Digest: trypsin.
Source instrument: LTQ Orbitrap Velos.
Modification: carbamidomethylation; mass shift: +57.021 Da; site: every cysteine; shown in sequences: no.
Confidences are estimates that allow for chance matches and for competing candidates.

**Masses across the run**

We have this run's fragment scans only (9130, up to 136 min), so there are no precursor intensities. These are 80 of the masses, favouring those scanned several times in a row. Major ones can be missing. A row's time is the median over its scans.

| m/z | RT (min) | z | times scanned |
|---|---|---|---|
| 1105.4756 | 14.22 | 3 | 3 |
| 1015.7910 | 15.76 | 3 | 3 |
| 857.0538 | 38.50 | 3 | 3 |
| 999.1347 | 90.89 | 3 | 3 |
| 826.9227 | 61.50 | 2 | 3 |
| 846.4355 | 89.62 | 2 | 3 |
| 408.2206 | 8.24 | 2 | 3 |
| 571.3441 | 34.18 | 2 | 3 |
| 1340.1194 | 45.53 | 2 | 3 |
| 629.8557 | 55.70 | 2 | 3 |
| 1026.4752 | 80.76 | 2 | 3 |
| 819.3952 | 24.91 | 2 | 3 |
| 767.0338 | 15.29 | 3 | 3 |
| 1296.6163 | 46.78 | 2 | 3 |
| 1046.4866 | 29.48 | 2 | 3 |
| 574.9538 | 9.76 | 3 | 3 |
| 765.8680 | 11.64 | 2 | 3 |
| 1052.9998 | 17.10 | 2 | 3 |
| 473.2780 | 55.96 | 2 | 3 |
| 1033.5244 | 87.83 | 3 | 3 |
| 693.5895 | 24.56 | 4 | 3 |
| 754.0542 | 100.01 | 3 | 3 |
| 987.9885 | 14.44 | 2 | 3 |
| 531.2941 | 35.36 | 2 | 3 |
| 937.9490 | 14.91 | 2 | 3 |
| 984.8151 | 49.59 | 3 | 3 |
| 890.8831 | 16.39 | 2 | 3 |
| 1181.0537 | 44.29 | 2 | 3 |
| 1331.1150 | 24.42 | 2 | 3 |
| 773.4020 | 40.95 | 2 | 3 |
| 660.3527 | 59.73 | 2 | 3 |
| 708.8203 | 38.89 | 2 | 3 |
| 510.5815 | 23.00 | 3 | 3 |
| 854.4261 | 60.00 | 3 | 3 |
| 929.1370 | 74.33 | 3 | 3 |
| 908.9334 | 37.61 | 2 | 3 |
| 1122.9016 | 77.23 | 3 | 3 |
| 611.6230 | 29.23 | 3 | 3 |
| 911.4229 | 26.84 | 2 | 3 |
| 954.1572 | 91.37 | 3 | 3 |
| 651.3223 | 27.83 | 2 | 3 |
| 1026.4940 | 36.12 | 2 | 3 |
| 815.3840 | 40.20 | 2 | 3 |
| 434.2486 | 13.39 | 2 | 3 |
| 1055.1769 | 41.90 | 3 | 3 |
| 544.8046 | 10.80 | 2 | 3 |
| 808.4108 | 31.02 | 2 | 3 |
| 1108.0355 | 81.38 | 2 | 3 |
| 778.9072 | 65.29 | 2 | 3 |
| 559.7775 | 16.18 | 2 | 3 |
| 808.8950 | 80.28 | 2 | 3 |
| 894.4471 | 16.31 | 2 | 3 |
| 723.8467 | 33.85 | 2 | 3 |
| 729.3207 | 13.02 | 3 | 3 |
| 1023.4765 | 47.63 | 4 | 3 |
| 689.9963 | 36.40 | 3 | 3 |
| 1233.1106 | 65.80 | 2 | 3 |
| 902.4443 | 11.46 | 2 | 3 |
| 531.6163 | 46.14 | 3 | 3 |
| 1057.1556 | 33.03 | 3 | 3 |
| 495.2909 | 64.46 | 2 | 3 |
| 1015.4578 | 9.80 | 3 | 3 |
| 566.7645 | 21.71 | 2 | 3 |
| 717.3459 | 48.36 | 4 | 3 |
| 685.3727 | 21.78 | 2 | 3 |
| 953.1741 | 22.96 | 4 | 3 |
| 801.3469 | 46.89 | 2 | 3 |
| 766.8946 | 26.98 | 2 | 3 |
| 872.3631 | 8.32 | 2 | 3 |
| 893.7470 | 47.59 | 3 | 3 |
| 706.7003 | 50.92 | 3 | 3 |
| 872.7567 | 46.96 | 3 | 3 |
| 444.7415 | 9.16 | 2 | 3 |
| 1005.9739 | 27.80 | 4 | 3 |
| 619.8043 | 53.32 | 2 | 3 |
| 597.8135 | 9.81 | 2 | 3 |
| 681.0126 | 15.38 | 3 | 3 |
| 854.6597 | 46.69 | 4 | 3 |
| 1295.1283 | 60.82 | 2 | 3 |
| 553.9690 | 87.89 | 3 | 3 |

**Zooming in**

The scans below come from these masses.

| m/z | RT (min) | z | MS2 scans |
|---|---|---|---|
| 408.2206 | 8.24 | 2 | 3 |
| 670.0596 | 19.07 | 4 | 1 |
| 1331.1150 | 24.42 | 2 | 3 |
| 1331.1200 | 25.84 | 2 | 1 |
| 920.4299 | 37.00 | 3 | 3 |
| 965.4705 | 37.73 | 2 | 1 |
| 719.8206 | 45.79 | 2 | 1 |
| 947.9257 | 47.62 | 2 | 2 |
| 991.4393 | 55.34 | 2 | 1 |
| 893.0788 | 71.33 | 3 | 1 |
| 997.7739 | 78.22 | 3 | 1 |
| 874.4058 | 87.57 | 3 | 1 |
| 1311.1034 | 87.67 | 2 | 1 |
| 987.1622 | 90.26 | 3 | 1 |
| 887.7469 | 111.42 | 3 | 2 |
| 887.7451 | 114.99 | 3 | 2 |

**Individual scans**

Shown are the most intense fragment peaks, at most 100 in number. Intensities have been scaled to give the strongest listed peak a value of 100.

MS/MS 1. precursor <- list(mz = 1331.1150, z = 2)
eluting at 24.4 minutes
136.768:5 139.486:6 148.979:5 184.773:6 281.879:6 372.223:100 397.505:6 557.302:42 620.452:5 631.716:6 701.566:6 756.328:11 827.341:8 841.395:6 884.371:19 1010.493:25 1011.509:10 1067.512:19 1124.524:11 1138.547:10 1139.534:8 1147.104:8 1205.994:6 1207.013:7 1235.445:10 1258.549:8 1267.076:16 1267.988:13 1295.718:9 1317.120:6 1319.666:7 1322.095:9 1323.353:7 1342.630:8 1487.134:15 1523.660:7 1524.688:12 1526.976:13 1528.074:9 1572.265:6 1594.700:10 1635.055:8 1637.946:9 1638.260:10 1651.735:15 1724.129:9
Identified fragments:
372.223 y4
557.302 y6
1010.493 y11
1067.512 y12
1138.547 y13
1342.630 y15
1124.524 y25 2+
1267.076 y28 2+
756.328 b8
884.371 b10
1523.660 b17
1594.700 b18
1651.735 b19
1258.549 y28-NH3 2+
1322.095 precursor-H2O 2+
Assignment: GAP(ox)GDRGEAGPP(ox)GPAGFAGPP(ox)GADGQPGAK
Estimated probability: 0.35

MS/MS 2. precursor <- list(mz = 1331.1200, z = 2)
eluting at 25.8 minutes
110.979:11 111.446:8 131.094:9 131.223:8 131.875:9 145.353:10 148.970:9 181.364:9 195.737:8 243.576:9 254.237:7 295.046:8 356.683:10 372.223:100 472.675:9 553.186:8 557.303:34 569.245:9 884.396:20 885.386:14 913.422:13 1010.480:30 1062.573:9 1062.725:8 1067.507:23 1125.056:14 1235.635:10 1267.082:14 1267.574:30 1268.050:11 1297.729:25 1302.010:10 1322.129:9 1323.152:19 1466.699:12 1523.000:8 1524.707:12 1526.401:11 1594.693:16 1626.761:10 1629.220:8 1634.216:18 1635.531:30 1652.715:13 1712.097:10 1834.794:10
Identified fragments:
372.223 y4
557.303 y6
913.422 y10
1010.480 y11
1067.507 y12
1267.082 y28 2+
884.396 b10
1594.693 b18
1322.129 precursor-H2O 2+
1267.574 y28 2+ isotope
Assignment: GAP(ox)GDRGEAGPP(ox)GPAGFAGPP(ox)GADGQPGAK
Estimated probability: 0.35

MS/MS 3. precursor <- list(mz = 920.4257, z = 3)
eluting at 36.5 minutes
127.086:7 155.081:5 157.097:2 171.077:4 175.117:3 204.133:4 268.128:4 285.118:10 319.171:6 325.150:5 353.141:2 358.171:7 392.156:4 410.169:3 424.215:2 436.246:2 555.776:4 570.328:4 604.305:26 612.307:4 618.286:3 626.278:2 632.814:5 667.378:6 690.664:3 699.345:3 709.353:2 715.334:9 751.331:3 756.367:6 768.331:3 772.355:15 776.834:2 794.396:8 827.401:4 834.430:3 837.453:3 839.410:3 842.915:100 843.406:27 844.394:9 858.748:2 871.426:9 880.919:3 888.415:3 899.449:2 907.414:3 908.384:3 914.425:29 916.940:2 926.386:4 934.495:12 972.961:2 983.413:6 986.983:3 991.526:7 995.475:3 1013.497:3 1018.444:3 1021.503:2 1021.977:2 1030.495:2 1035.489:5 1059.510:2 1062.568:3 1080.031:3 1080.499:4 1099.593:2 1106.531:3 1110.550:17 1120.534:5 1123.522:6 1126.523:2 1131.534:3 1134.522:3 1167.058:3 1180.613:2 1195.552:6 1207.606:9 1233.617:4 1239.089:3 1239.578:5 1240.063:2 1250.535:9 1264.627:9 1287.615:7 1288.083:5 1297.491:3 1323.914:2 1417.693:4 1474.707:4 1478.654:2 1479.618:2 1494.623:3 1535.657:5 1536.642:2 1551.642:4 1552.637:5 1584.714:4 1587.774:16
Identified fragments:
175.117 y1
319.171 y3
618.286 y6
715.334 y7
358.171 y7 2+
772.355 y8
843.406 y9
1013.497 y11
1110.550 y12
555.776 y12 2+
1207.606 y13
604.305 y13 2+
1264.627 y14
632.814 y14 2+
888.415 y19 2+
916.940 y20 2+
1059.510 y22 2+
1131.534 y24 2+
1167.058 y25 2+
1195.552 y26 2+
1239.089 y27 2+
1287.615 y28 2+
776.834 b17 2+
995.475 y11-H2O
1474.707 y16-H2O
353.141 b4-NH3
410.169 b5-NH3
1250.535 b14-NH3
1478.654 b16-NH3
1535.657 b17-NH3
768.331 b17-NH3 2+
914.425 precursor-H2O 3+
268.128 int. P(ox)GP
325.150 int. GPP(ox)G
Assignment: QGPSGASGERGP(ox)P(ox)GPMGPPGLAGPP(ox)GESGR
Estimated probability: 0.40
Alternatives: QGP(ox)SGASGERGPP(ox)GPMGPPGLAGPP(ox)GESGR, probability 0.20; QGPSGASGERGPP(ox)GP(ox)MGPPGLAGPP(ox)GESGR, probability 0.05
The doubt is over which residue is modified.

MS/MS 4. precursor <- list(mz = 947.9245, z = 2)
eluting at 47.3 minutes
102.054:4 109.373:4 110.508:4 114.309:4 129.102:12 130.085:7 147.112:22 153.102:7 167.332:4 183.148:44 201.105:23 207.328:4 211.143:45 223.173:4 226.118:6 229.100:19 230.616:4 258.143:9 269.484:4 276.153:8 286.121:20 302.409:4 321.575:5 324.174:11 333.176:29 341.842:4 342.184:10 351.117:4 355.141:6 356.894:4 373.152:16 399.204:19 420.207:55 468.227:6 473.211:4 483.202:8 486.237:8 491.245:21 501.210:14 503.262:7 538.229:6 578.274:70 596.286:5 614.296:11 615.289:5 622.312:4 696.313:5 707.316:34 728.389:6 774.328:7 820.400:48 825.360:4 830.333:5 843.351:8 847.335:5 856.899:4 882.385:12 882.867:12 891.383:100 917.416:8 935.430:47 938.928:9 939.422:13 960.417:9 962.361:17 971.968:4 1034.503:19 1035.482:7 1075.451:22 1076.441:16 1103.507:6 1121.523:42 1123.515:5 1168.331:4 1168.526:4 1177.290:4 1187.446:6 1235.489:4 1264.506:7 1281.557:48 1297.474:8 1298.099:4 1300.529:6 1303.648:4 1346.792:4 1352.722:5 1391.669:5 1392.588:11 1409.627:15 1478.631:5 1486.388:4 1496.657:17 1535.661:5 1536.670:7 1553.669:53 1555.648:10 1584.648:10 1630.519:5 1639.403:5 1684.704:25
Identified fragments:
147.112 y1
276.153 y2
333.176 y3
420.207 y4
491.245 y5
578.274 y6
707.316 y7
820.400 y8
935.430 y9
1034.503 y10
1121.523 y11
1281.557 y12
1409.627 y13
1496.657 y14
1553.669 y15
1684.704 y16
891.383 y17 2+
211.143 b2
342.184 b3
399.204 b4
486.237 b5
614.296 b6
774.328 b7
960.417 b9
1075.451 b10
129.102 y1-H2O
130.085 y1-NH3
258.143 y2-H2O
917.416 y9-H2O
1103.507 y11-H2O
1392.588 y13-NH3
696.313 y13-H2O 2+
1478.631 y14-H2O
1535.661 y15-H2O
882.385 y17-H2O 2+
882.867 y17-NH3 2+
324.174 b3-H2O
596.286 b6-H2O
843.351 b8-H2O
183.148 a2
938.928 precursor-H2O 2+
939.422 precursor-NH3 2+
201.105 int. PM-CO
229.100 int. PM
286.121 int. PMG
373.152 int. PMGS
501.210 int. PMGSQ
102.054 immonium E
1536.670 y15-H2O isotope
Assignment: LPMGSQCSVDLESASGEK
Estimated probability: 0.99

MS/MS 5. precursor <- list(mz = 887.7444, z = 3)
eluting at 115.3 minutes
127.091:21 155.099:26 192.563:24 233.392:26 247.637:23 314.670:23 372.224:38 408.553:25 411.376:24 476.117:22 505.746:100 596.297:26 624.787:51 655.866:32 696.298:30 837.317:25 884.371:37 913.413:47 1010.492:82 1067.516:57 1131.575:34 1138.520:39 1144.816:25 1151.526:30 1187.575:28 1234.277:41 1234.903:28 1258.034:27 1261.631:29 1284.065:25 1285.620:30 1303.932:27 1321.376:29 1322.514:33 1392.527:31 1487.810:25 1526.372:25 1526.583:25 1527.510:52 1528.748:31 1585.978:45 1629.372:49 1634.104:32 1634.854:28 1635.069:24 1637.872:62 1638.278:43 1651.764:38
Identified fragments:
372.224 y4
1010.492 y11
505.746 y11 2+
1067.516 y12
1285.620 y14
884.371 b10
1151.526 b13
624.787 b14 2+
1651.764 b19
Assignment: GAP(ox)GDRGEAGPP(ox)GPAGFAGPP(ox)GADGQPGAK
Estimated probability: 0.30

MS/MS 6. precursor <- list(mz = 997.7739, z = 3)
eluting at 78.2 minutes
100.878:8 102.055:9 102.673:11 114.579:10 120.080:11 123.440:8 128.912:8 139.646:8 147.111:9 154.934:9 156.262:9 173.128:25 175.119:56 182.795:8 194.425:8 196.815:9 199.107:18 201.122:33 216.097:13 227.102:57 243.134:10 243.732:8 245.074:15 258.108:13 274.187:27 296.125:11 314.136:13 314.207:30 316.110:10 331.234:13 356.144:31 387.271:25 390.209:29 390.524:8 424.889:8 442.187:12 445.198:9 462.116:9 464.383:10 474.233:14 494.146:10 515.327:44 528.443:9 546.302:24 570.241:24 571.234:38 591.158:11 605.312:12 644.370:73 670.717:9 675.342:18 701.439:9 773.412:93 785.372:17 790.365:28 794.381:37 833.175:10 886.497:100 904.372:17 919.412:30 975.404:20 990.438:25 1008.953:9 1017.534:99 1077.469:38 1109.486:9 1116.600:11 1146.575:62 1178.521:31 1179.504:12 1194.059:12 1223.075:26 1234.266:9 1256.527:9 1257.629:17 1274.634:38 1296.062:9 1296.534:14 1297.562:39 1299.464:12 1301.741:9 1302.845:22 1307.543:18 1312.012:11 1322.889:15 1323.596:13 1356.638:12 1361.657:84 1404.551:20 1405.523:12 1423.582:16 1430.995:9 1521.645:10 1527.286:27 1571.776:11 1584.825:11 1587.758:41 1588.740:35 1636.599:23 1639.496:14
Identified fragments:
175.119 y1
274.187 y2
387.271 y3
515.327 y4
644.370 y5
773.412 y6
886.497 y7
1017.534 y8
1146.575 y9
1274.634 y10
1361.657 y11
1587.758 y13
794.381 y13 2+
1008.953 y17 2+
201.122 b2
314.207 b3
474.233 b4
904.372 b8
975.404 b9
1404.551 b13
785.372 y13-H2O 2+
173.128 a2
199.107 int. PE-CO
216.097 int. SQ
227.102 int. PE
243.134 int. LE
245.074 int. ED
258.108 int. QE
296.125 int. PES-H2O
314.136 int. PES
316.110 int. DEA
571.234 int. PESQE
102.055 immonium E
Assignment: SLLCGEDEAADENPESQEMLEEQLVR
Estimated probability: 0.99
Probably mixed in: VLDNYLTSPLPEEVDETSAEDEGVSQR [z=3] - y3 390.209, y6 675.342, y7 790.365, y8 919.412, y9 990.438, y10 1077.469, y11 1178.521

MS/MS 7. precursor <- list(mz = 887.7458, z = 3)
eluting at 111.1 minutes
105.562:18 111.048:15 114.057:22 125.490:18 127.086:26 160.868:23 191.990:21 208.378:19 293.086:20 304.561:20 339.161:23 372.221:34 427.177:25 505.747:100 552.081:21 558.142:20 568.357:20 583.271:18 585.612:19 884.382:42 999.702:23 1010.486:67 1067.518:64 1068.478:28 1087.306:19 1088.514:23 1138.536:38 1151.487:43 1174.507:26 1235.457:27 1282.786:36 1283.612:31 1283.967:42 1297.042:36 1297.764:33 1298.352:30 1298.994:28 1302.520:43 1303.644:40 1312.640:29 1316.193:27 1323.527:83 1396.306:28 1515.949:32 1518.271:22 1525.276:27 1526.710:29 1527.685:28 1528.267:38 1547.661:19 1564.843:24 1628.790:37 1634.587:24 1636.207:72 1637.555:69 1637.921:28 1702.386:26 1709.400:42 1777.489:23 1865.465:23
Identified fragments:
372.221 y4
1010.486 y11
505.747 y11 2+
1067.518 y12
1138.536 y13
884.382 b10
1151.487 b13
Assignment: GAP(ox)GDRGEAGPP(ox)GPAGFAGPP(ox)GADGQPGAK
Estimated probability: 0.35

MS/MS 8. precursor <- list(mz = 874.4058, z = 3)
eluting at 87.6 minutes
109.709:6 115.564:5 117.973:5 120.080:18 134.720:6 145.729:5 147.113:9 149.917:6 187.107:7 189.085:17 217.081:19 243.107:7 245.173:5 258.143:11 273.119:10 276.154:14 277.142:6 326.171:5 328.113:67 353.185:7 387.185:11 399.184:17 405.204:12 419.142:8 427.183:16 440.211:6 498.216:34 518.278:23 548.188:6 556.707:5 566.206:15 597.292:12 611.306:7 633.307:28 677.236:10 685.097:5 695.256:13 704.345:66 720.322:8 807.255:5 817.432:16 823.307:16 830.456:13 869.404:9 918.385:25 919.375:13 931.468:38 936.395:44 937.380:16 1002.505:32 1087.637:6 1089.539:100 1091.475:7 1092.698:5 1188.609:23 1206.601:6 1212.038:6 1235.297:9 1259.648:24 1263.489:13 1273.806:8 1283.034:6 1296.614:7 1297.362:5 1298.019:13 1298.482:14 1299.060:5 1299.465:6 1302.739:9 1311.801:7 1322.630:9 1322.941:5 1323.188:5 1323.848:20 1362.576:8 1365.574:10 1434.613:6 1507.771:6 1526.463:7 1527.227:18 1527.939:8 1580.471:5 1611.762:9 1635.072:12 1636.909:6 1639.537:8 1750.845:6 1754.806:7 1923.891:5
Identified fragments:
147.113 y1
276.154 y2
405.204 y3
518.278 y4
633.307 y5
704.345 y6
817.432 y7
931.468 y8
1002.505 y9
1089.539 y10
1188.609 y11
1259.648 y12
217.081 b2
419.142 b4
566.206 b5
695.256 b6
823.307 b7
936.395 b8
1263.489 b11
1362.576 b12
258.143 y2-H2O
387.185 y3-H2O
548.188 b5-H2O
677.236 b6-H2O
918.385 b8-H2O
919.375 b8-NH3
189.085 a2
187.107 int. VS
273.119 int. SAN
326.171 int. LPD
328.113 int. PDD
427.183 int. PDDV
498.216 int. PDDVA
120.080 immonium F
Assignment: SESDFEQLPDDVAVSANIADIEEK
Estimated probability: 0.99

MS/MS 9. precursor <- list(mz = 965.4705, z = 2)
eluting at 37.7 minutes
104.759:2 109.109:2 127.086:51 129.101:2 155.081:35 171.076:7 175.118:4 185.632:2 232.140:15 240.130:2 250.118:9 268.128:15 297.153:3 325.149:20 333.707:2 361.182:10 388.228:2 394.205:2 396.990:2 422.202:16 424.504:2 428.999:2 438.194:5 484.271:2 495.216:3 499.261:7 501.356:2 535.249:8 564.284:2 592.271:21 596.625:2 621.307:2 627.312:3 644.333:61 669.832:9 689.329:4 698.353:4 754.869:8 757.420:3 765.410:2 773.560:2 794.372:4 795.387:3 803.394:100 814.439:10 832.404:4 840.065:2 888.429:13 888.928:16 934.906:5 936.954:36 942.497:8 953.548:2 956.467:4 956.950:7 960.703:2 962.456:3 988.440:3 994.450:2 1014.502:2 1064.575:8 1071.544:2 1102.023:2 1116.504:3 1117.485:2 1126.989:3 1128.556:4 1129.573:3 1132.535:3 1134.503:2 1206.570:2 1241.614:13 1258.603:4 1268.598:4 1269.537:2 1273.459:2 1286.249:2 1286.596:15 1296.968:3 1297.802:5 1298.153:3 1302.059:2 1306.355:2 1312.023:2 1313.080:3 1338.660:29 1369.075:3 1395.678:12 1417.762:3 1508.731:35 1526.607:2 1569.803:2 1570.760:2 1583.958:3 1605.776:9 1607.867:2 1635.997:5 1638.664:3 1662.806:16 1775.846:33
Identified fragments:
175.118 y1
232.140 y2
361.182 y3
644.333 y6
757.420 y7
814.439 y8
942.497 y9
1071.544 y10
1128.556 y11
1241.614 y12
621.307 y12 2+
1338.660 y13
669.832 y13 2+
1395.678 y14
1508.731 y15
754.869 y15 2+
1605.776 y16
803.394 y16 2+
1662.806 y17
1775.846 y18
888.429 y18 2+
936.954 y19 2+
155.081 b2
268.128 b3
325.149 b4
422.202 b5
535.249 b6
592.271 b7
689.329 b8
988.440 b11
1286.596 b14
627.312 y6-NH3
250.118 b3-H2O
1268.598 b14-H2O
127.086 a2
297.153 a4
394.205 a5
1258.603 a14
956.467 precursor-H2O 2+
956.950 precursor-NH3 2+
171.076 int. P(ox)G
438.194 int. P(ox)GPP(ox)G
888.928 y18 2+ isotope
Assignment: GPP(ox)GPP(ox)GPP(ox)GEQGLP(ox)GLEGR
Estimated probability: 0.35
Alternatives: GPP(ox)GPP(ox)GPP(ox)GEQGLP(ox)GIEGR, probability 0.35
The sequence fits with Ile and with Leu.

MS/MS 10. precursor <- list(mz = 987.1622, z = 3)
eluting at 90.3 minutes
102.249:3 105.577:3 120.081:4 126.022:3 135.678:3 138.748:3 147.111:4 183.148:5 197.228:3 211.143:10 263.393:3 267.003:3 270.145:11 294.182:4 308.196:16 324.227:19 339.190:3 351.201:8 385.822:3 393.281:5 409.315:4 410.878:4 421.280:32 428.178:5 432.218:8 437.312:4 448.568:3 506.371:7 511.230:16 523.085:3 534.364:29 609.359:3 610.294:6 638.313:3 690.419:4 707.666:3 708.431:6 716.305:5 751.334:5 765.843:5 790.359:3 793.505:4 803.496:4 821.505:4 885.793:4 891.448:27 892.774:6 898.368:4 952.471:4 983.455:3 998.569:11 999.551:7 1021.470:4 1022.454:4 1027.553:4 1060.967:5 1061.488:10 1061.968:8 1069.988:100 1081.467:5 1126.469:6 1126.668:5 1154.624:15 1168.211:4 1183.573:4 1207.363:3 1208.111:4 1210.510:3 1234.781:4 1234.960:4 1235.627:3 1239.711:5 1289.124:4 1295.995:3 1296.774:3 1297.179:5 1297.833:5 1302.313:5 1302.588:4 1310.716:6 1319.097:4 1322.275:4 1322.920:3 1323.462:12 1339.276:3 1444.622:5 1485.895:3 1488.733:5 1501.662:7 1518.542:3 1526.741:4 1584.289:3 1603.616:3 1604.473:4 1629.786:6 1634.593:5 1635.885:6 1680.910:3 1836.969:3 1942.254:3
Identified fragments:
147.111 y1
294.182 y2
351.201 y3
511.230 y4
610.294 y5
952.471 y8
1210.510 y10
1444.622 y12
1501.662 y13
751.334 y13 2+
1021.470 y18 2+
1069.988 y19 2+
891.448 y24 3+
708.431 b7
821.505 b8
1060.967 y19-H2O 2+
1061.488 y19-NH3 2+
270.145 b3-H2O
690.419 b7-H2O
803.496 b8-H2O
308.196 int. LPP
324.227 int. PLL
421.280 int. LPPL
428.178 int. PSEN
437.312 int. PLLI
534.364 int. PPLLI
638.313 int. PPSENL
120.081 immonium F
Assignment: SSLPPLLIPPSENLGPHEEDQVVCGFK
Estimated probability: 0.90

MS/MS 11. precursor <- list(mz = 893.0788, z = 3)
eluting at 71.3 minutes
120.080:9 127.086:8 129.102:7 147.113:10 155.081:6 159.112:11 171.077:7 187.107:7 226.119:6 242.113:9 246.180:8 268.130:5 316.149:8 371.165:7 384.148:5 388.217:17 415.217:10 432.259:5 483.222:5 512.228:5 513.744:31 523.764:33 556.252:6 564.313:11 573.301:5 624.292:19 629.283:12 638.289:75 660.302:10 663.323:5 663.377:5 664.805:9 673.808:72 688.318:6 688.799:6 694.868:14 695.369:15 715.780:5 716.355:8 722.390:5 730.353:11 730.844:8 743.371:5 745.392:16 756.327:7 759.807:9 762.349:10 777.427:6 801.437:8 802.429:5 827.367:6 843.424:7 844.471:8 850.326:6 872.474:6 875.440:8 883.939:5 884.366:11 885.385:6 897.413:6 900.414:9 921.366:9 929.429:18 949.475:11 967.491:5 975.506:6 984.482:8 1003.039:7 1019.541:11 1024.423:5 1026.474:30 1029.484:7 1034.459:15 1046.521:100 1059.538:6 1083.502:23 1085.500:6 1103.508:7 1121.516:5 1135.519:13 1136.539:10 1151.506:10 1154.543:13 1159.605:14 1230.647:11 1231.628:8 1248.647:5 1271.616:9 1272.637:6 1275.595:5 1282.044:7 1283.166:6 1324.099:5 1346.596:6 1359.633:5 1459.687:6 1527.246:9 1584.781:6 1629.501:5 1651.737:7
Identified fragments:
147.113 y1
388.217 y4
573.301 y6
688.318 y7
929.429 y10
1026.474 y11
513.744 y11 2+
1083.502 y12
1154.543 y13
897.413 y20 2+
242.113 b3
756.327 b8
827.367 b9
1151.506 b13
660.302 b15 2+
762.349 b17 2+
1651.737 b19
129.102 y1-H2O
1136.539 y13-H2O
226.119 int. AGP
268.130 int. GPP(ox)
120.080 immonium F
Assignment: GAP(ox)GDRGEAGPP(ox)GPAGFAGPP(ox)GADGQP(ox)GAK
Estimated probability: 0.35

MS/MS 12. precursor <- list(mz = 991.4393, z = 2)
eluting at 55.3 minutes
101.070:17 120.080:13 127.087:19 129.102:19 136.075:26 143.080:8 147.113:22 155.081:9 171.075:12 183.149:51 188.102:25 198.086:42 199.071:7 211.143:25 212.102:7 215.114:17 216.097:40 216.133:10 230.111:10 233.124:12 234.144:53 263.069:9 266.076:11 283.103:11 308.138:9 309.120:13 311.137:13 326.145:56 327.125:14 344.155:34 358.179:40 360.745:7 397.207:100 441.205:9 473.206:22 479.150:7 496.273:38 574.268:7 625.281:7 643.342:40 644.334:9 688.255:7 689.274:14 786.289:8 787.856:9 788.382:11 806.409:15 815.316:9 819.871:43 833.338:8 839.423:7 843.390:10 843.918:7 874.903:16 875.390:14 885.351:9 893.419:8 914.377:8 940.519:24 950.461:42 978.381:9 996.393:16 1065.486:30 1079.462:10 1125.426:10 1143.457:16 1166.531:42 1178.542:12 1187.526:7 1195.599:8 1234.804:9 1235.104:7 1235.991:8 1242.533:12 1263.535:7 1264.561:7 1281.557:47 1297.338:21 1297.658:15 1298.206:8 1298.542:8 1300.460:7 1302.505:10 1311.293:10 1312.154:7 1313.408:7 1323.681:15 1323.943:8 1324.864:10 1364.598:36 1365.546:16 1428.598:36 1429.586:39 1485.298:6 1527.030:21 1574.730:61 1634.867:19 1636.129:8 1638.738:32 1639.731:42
Identified fragments:
147.113 y1
234.144 y2
397.207 y3
496.273 y4
643.342 y5
806.409 y6
950.461 y8
1065.486 y9
1166.531 y10
1281.557 y11
1428.598 y12
1638.738 y14
819.871 y14 2+
216.097 b2
344.155 b3
441.205 b4
129.102 y1-H2O
216.133 y2-H2O
1263.535 y11-H2O
1364.598 y12-CH4SO
1574.730 y14-CH4SO
874.903 y15-H2O 2+
875.390 y15-NH3 2+
198.086 b2-H2O
199.071 b2-NH3
326.145 b3-H2O
327.125 b3-NH3
188.102 a2
183.149 int. PI-CO
211.143 int. PI
212.102 int. TQ-H2O
230.111 int. TQ
263.069 int. M(ox)D
311.137 int. YF
358.179 int. PIM(ox)
473.206 int. PIM(ox)D
689.274 int. PIM(ox)DTD
101.070 immonium Q
120.080 immonium F
136.075 immonium Y
1639.731 y14 isotope
Assignment: NTQPIM(ox)DTDGSYFVYSK
Estimated probability: 0.99

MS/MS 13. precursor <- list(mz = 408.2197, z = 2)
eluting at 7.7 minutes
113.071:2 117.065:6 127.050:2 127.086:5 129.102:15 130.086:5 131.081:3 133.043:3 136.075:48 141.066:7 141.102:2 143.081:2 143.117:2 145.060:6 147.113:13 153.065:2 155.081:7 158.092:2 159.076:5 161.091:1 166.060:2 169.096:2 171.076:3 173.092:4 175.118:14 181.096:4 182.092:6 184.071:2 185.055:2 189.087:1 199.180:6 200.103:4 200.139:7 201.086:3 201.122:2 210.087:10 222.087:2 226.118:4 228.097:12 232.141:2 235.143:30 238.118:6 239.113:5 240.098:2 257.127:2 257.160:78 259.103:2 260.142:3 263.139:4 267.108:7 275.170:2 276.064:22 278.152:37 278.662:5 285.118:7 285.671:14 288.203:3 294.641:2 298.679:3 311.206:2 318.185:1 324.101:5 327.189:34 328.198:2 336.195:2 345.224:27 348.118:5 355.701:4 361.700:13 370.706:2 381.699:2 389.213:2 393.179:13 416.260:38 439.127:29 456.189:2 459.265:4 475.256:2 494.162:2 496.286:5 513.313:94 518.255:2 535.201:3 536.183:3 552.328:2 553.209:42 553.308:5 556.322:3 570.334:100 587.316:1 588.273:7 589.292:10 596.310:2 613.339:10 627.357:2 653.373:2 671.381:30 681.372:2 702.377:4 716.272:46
Identified fragments:
175.118 y1
288.203 y2
345.224 y3
416.260 y4
513.313 y5
257.160 y5 2+
570.334 y6
285.671 y6 2+
671.381 y7
336.195 y7 2+
145.060 b2
158.092 y1-NH3
328.198 y3-NH3
496.286 y5-NH3
553.308 y6-NH3
653.373 y7-H2O
327.189 y7-H2O 2+
370.706 y8-H2O 2+
127.050 b2-H2O
228.097 b3-H2O
285.118 b4-H2O
117.065 a2
127.086 int. GP-CO
131.081 int. TG-CO
141.066 int. TG-H2O
141.102 int. PA-CO
155.081 int. GP
159.076 int. TG
161.091 int. ST-CO
169.096 int. PA
171.076 int. ST-H2O
189.087 int. ST
226.118 int. GPA
Assignment: GSTGPAGIR
Estimated probability: 0.99

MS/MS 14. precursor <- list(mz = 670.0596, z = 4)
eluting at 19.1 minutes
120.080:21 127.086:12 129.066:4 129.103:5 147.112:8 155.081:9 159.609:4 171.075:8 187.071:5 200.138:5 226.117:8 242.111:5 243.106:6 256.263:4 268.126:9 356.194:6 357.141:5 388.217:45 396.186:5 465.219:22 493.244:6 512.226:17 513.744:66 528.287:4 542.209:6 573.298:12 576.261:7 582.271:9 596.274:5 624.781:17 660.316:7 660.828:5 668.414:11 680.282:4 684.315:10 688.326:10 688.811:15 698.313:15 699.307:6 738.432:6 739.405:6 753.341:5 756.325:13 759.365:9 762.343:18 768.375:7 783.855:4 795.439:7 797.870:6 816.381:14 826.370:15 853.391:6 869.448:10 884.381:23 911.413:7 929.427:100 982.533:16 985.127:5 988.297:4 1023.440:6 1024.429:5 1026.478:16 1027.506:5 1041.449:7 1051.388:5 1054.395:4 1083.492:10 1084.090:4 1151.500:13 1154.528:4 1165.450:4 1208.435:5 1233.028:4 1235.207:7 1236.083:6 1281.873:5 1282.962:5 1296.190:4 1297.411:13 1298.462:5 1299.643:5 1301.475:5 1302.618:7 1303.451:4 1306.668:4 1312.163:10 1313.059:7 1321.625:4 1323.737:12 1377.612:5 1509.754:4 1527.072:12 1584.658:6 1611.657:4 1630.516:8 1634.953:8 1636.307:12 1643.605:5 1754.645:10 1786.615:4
Identified fragments:
147.112 y1
388.217 y4
573.298 y6
688.326 y7
759.365 y8
816.381 y9
929.427 y10
465.219 y10 2+
1026.478 y11
513.744 y11 2+
1083.492 y12
1154.528 y13
129.066 b2
242.111 b3
756.325 b8
884.381 b10
1151.500 b13
576.261 b13 2+
624.781 b14 2+
688.811 b16 2+
762.343 b17 2+
797.870 b18 2+
826.370 b19 2+
129.103 y1-H2O
200.138 y2-H2O
911.413 y10-H2O
783.855 y18-NH3 2+
753.341 b17-H2O 2+
127.086 int. GP-CO
155.081 int. GP
171.075 int. P(ox)G
187.071 int. GE
226.117 int. AGP
268.126 int. GPP(ox)
357.141 int. AP(ox)GD
396.186 int. P(ox)GPAG
120.080 immonium F
Assignment: GAP(ox)GDRGEAGPP(ox)GPAGFAGPP(ox)GADGQP(ox)GAK
Estimated probability: 0.70

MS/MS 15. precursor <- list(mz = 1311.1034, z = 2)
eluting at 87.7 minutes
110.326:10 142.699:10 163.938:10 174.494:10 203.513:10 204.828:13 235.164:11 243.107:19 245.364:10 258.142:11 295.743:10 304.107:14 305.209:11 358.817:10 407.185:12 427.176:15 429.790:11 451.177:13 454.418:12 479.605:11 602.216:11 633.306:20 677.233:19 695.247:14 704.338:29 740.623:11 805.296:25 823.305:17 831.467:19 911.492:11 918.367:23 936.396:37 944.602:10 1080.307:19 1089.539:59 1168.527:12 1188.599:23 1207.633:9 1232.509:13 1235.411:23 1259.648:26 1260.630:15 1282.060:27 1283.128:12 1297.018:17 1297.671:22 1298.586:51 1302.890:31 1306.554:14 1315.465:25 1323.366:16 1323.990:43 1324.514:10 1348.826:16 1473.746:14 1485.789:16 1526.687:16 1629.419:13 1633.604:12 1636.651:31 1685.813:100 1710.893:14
The same neutral mass as scan 8, in a different charge state and at about the same time. Recurring here: scan 8's b6, b7, b8, y5, y6, y10, y11 and y12.
Identified fragments:
633.306 y5
704.338 y6
1089.539 y10
1188.599 y11
1259.648 y12
1473.746 y14
1685.813 y16
304.107 b3
695.247 b6
823.305 b7
936.396 b8
258.142 y2-H2O
677.233 b6-H2O
805.296 b7-H2O
918.367 b8-H2O
Assignment: SESDFEQLPDDVAVSANIADIEEK
Estimated probability: 0.90

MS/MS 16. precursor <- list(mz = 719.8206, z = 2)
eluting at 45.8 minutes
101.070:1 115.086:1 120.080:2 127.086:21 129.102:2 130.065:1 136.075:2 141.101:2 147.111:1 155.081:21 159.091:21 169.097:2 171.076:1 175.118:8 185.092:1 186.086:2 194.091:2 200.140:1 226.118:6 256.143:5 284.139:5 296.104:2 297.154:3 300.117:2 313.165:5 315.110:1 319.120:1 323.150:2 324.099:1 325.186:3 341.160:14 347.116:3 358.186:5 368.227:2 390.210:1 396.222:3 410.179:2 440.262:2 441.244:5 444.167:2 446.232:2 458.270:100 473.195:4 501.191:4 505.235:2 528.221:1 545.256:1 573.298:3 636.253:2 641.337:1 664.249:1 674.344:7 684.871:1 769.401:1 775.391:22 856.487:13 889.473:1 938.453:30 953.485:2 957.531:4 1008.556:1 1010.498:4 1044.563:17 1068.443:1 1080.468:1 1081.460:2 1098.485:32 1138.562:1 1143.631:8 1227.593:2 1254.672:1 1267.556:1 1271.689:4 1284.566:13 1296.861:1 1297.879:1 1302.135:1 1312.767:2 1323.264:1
Identified fragments:
175.118 y1
458.270 y4
573.298 y5
674.344 y6
775.391 y7
938.453 y8
1098.485 y9
1284.566 y10
155.081 b2
341.160 b3
501.191 b4
664.249 b5
440.262 y4-H2O
441.244 y4-NH3
1080.468 y9-H2O
1081.460 y9-NH3
323.150 b3-H2O
127.086 a2
313.165 a3
473.195 a4
636.253 a5
185.092 int. PS
256.143 int. PW-CO
284.139 int. PW
296.104 int. CY-CO
300.117 int. DPS
319.120 int. WC-CO
324.099 int. CY
347.116 int. WC
444.167 int. PWC
136.075 immonium Y
159.091 immonium W
Assignment: GPWCYTTDPSVR
Estimated probability: 0.99

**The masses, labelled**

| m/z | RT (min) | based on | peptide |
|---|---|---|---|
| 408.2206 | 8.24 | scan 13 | GSTGPAGIR |
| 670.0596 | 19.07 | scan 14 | GAP(ox)GDRGEAGPP(ox)GPAGFAGPP(ox)GADGQP(ox)GAK (uncertain) |
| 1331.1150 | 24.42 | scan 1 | GAP(ox)GDRGEAGPP(ox)GPAGFAGPP(ox)GADGQPGAK (only a guess) |
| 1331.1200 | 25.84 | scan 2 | GAP(ox)GDRGEAGPP(ox)GPAGFAGPP(ox)GADGQPGAK (only a guess) |
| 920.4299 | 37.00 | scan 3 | QGPSGASGERGP(ox)P(ox)GPMGPPGLAGPP(ox)GESGR (only a guess) |
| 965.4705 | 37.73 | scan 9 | GPP(ox)GPP(ox)GPP(ox)GEQGLP(ox)GLEGR (only a guess) |
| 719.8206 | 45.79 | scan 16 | GPWCYTTDPSVR |
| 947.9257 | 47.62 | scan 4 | LPMGSQCSVDLESASGEK |
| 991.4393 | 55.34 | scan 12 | NTQPIM(ox)DTDGSYFVYSK |
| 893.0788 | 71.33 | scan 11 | GAP(ox)GDRGEAGPP(ox)GPAGFAGPP(ox)GADGQP(ox)GAK (only a guess) |
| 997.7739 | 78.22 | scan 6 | SLLCGEDEAADENPESQEMLEEQLVR |
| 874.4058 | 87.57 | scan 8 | SESDFEQLPDDVAVSANIADIEEK |
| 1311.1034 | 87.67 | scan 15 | SESDFEQLPDDVAVSANIADIEEK |
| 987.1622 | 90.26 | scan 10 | SSLPPLLIPPSENLGPHEEDQVVCGFK |
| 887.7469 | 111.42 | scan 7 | GAP(ox)GDRGEAGPP(ox)GPAGFAGPP(ox)GADGQPGAK (only a guess) |
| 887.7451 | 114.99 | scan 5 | GAP(ox)GDRGEAGPP(ox)GPAGFAGPP(ox)GADGQPGAK (only a guess) |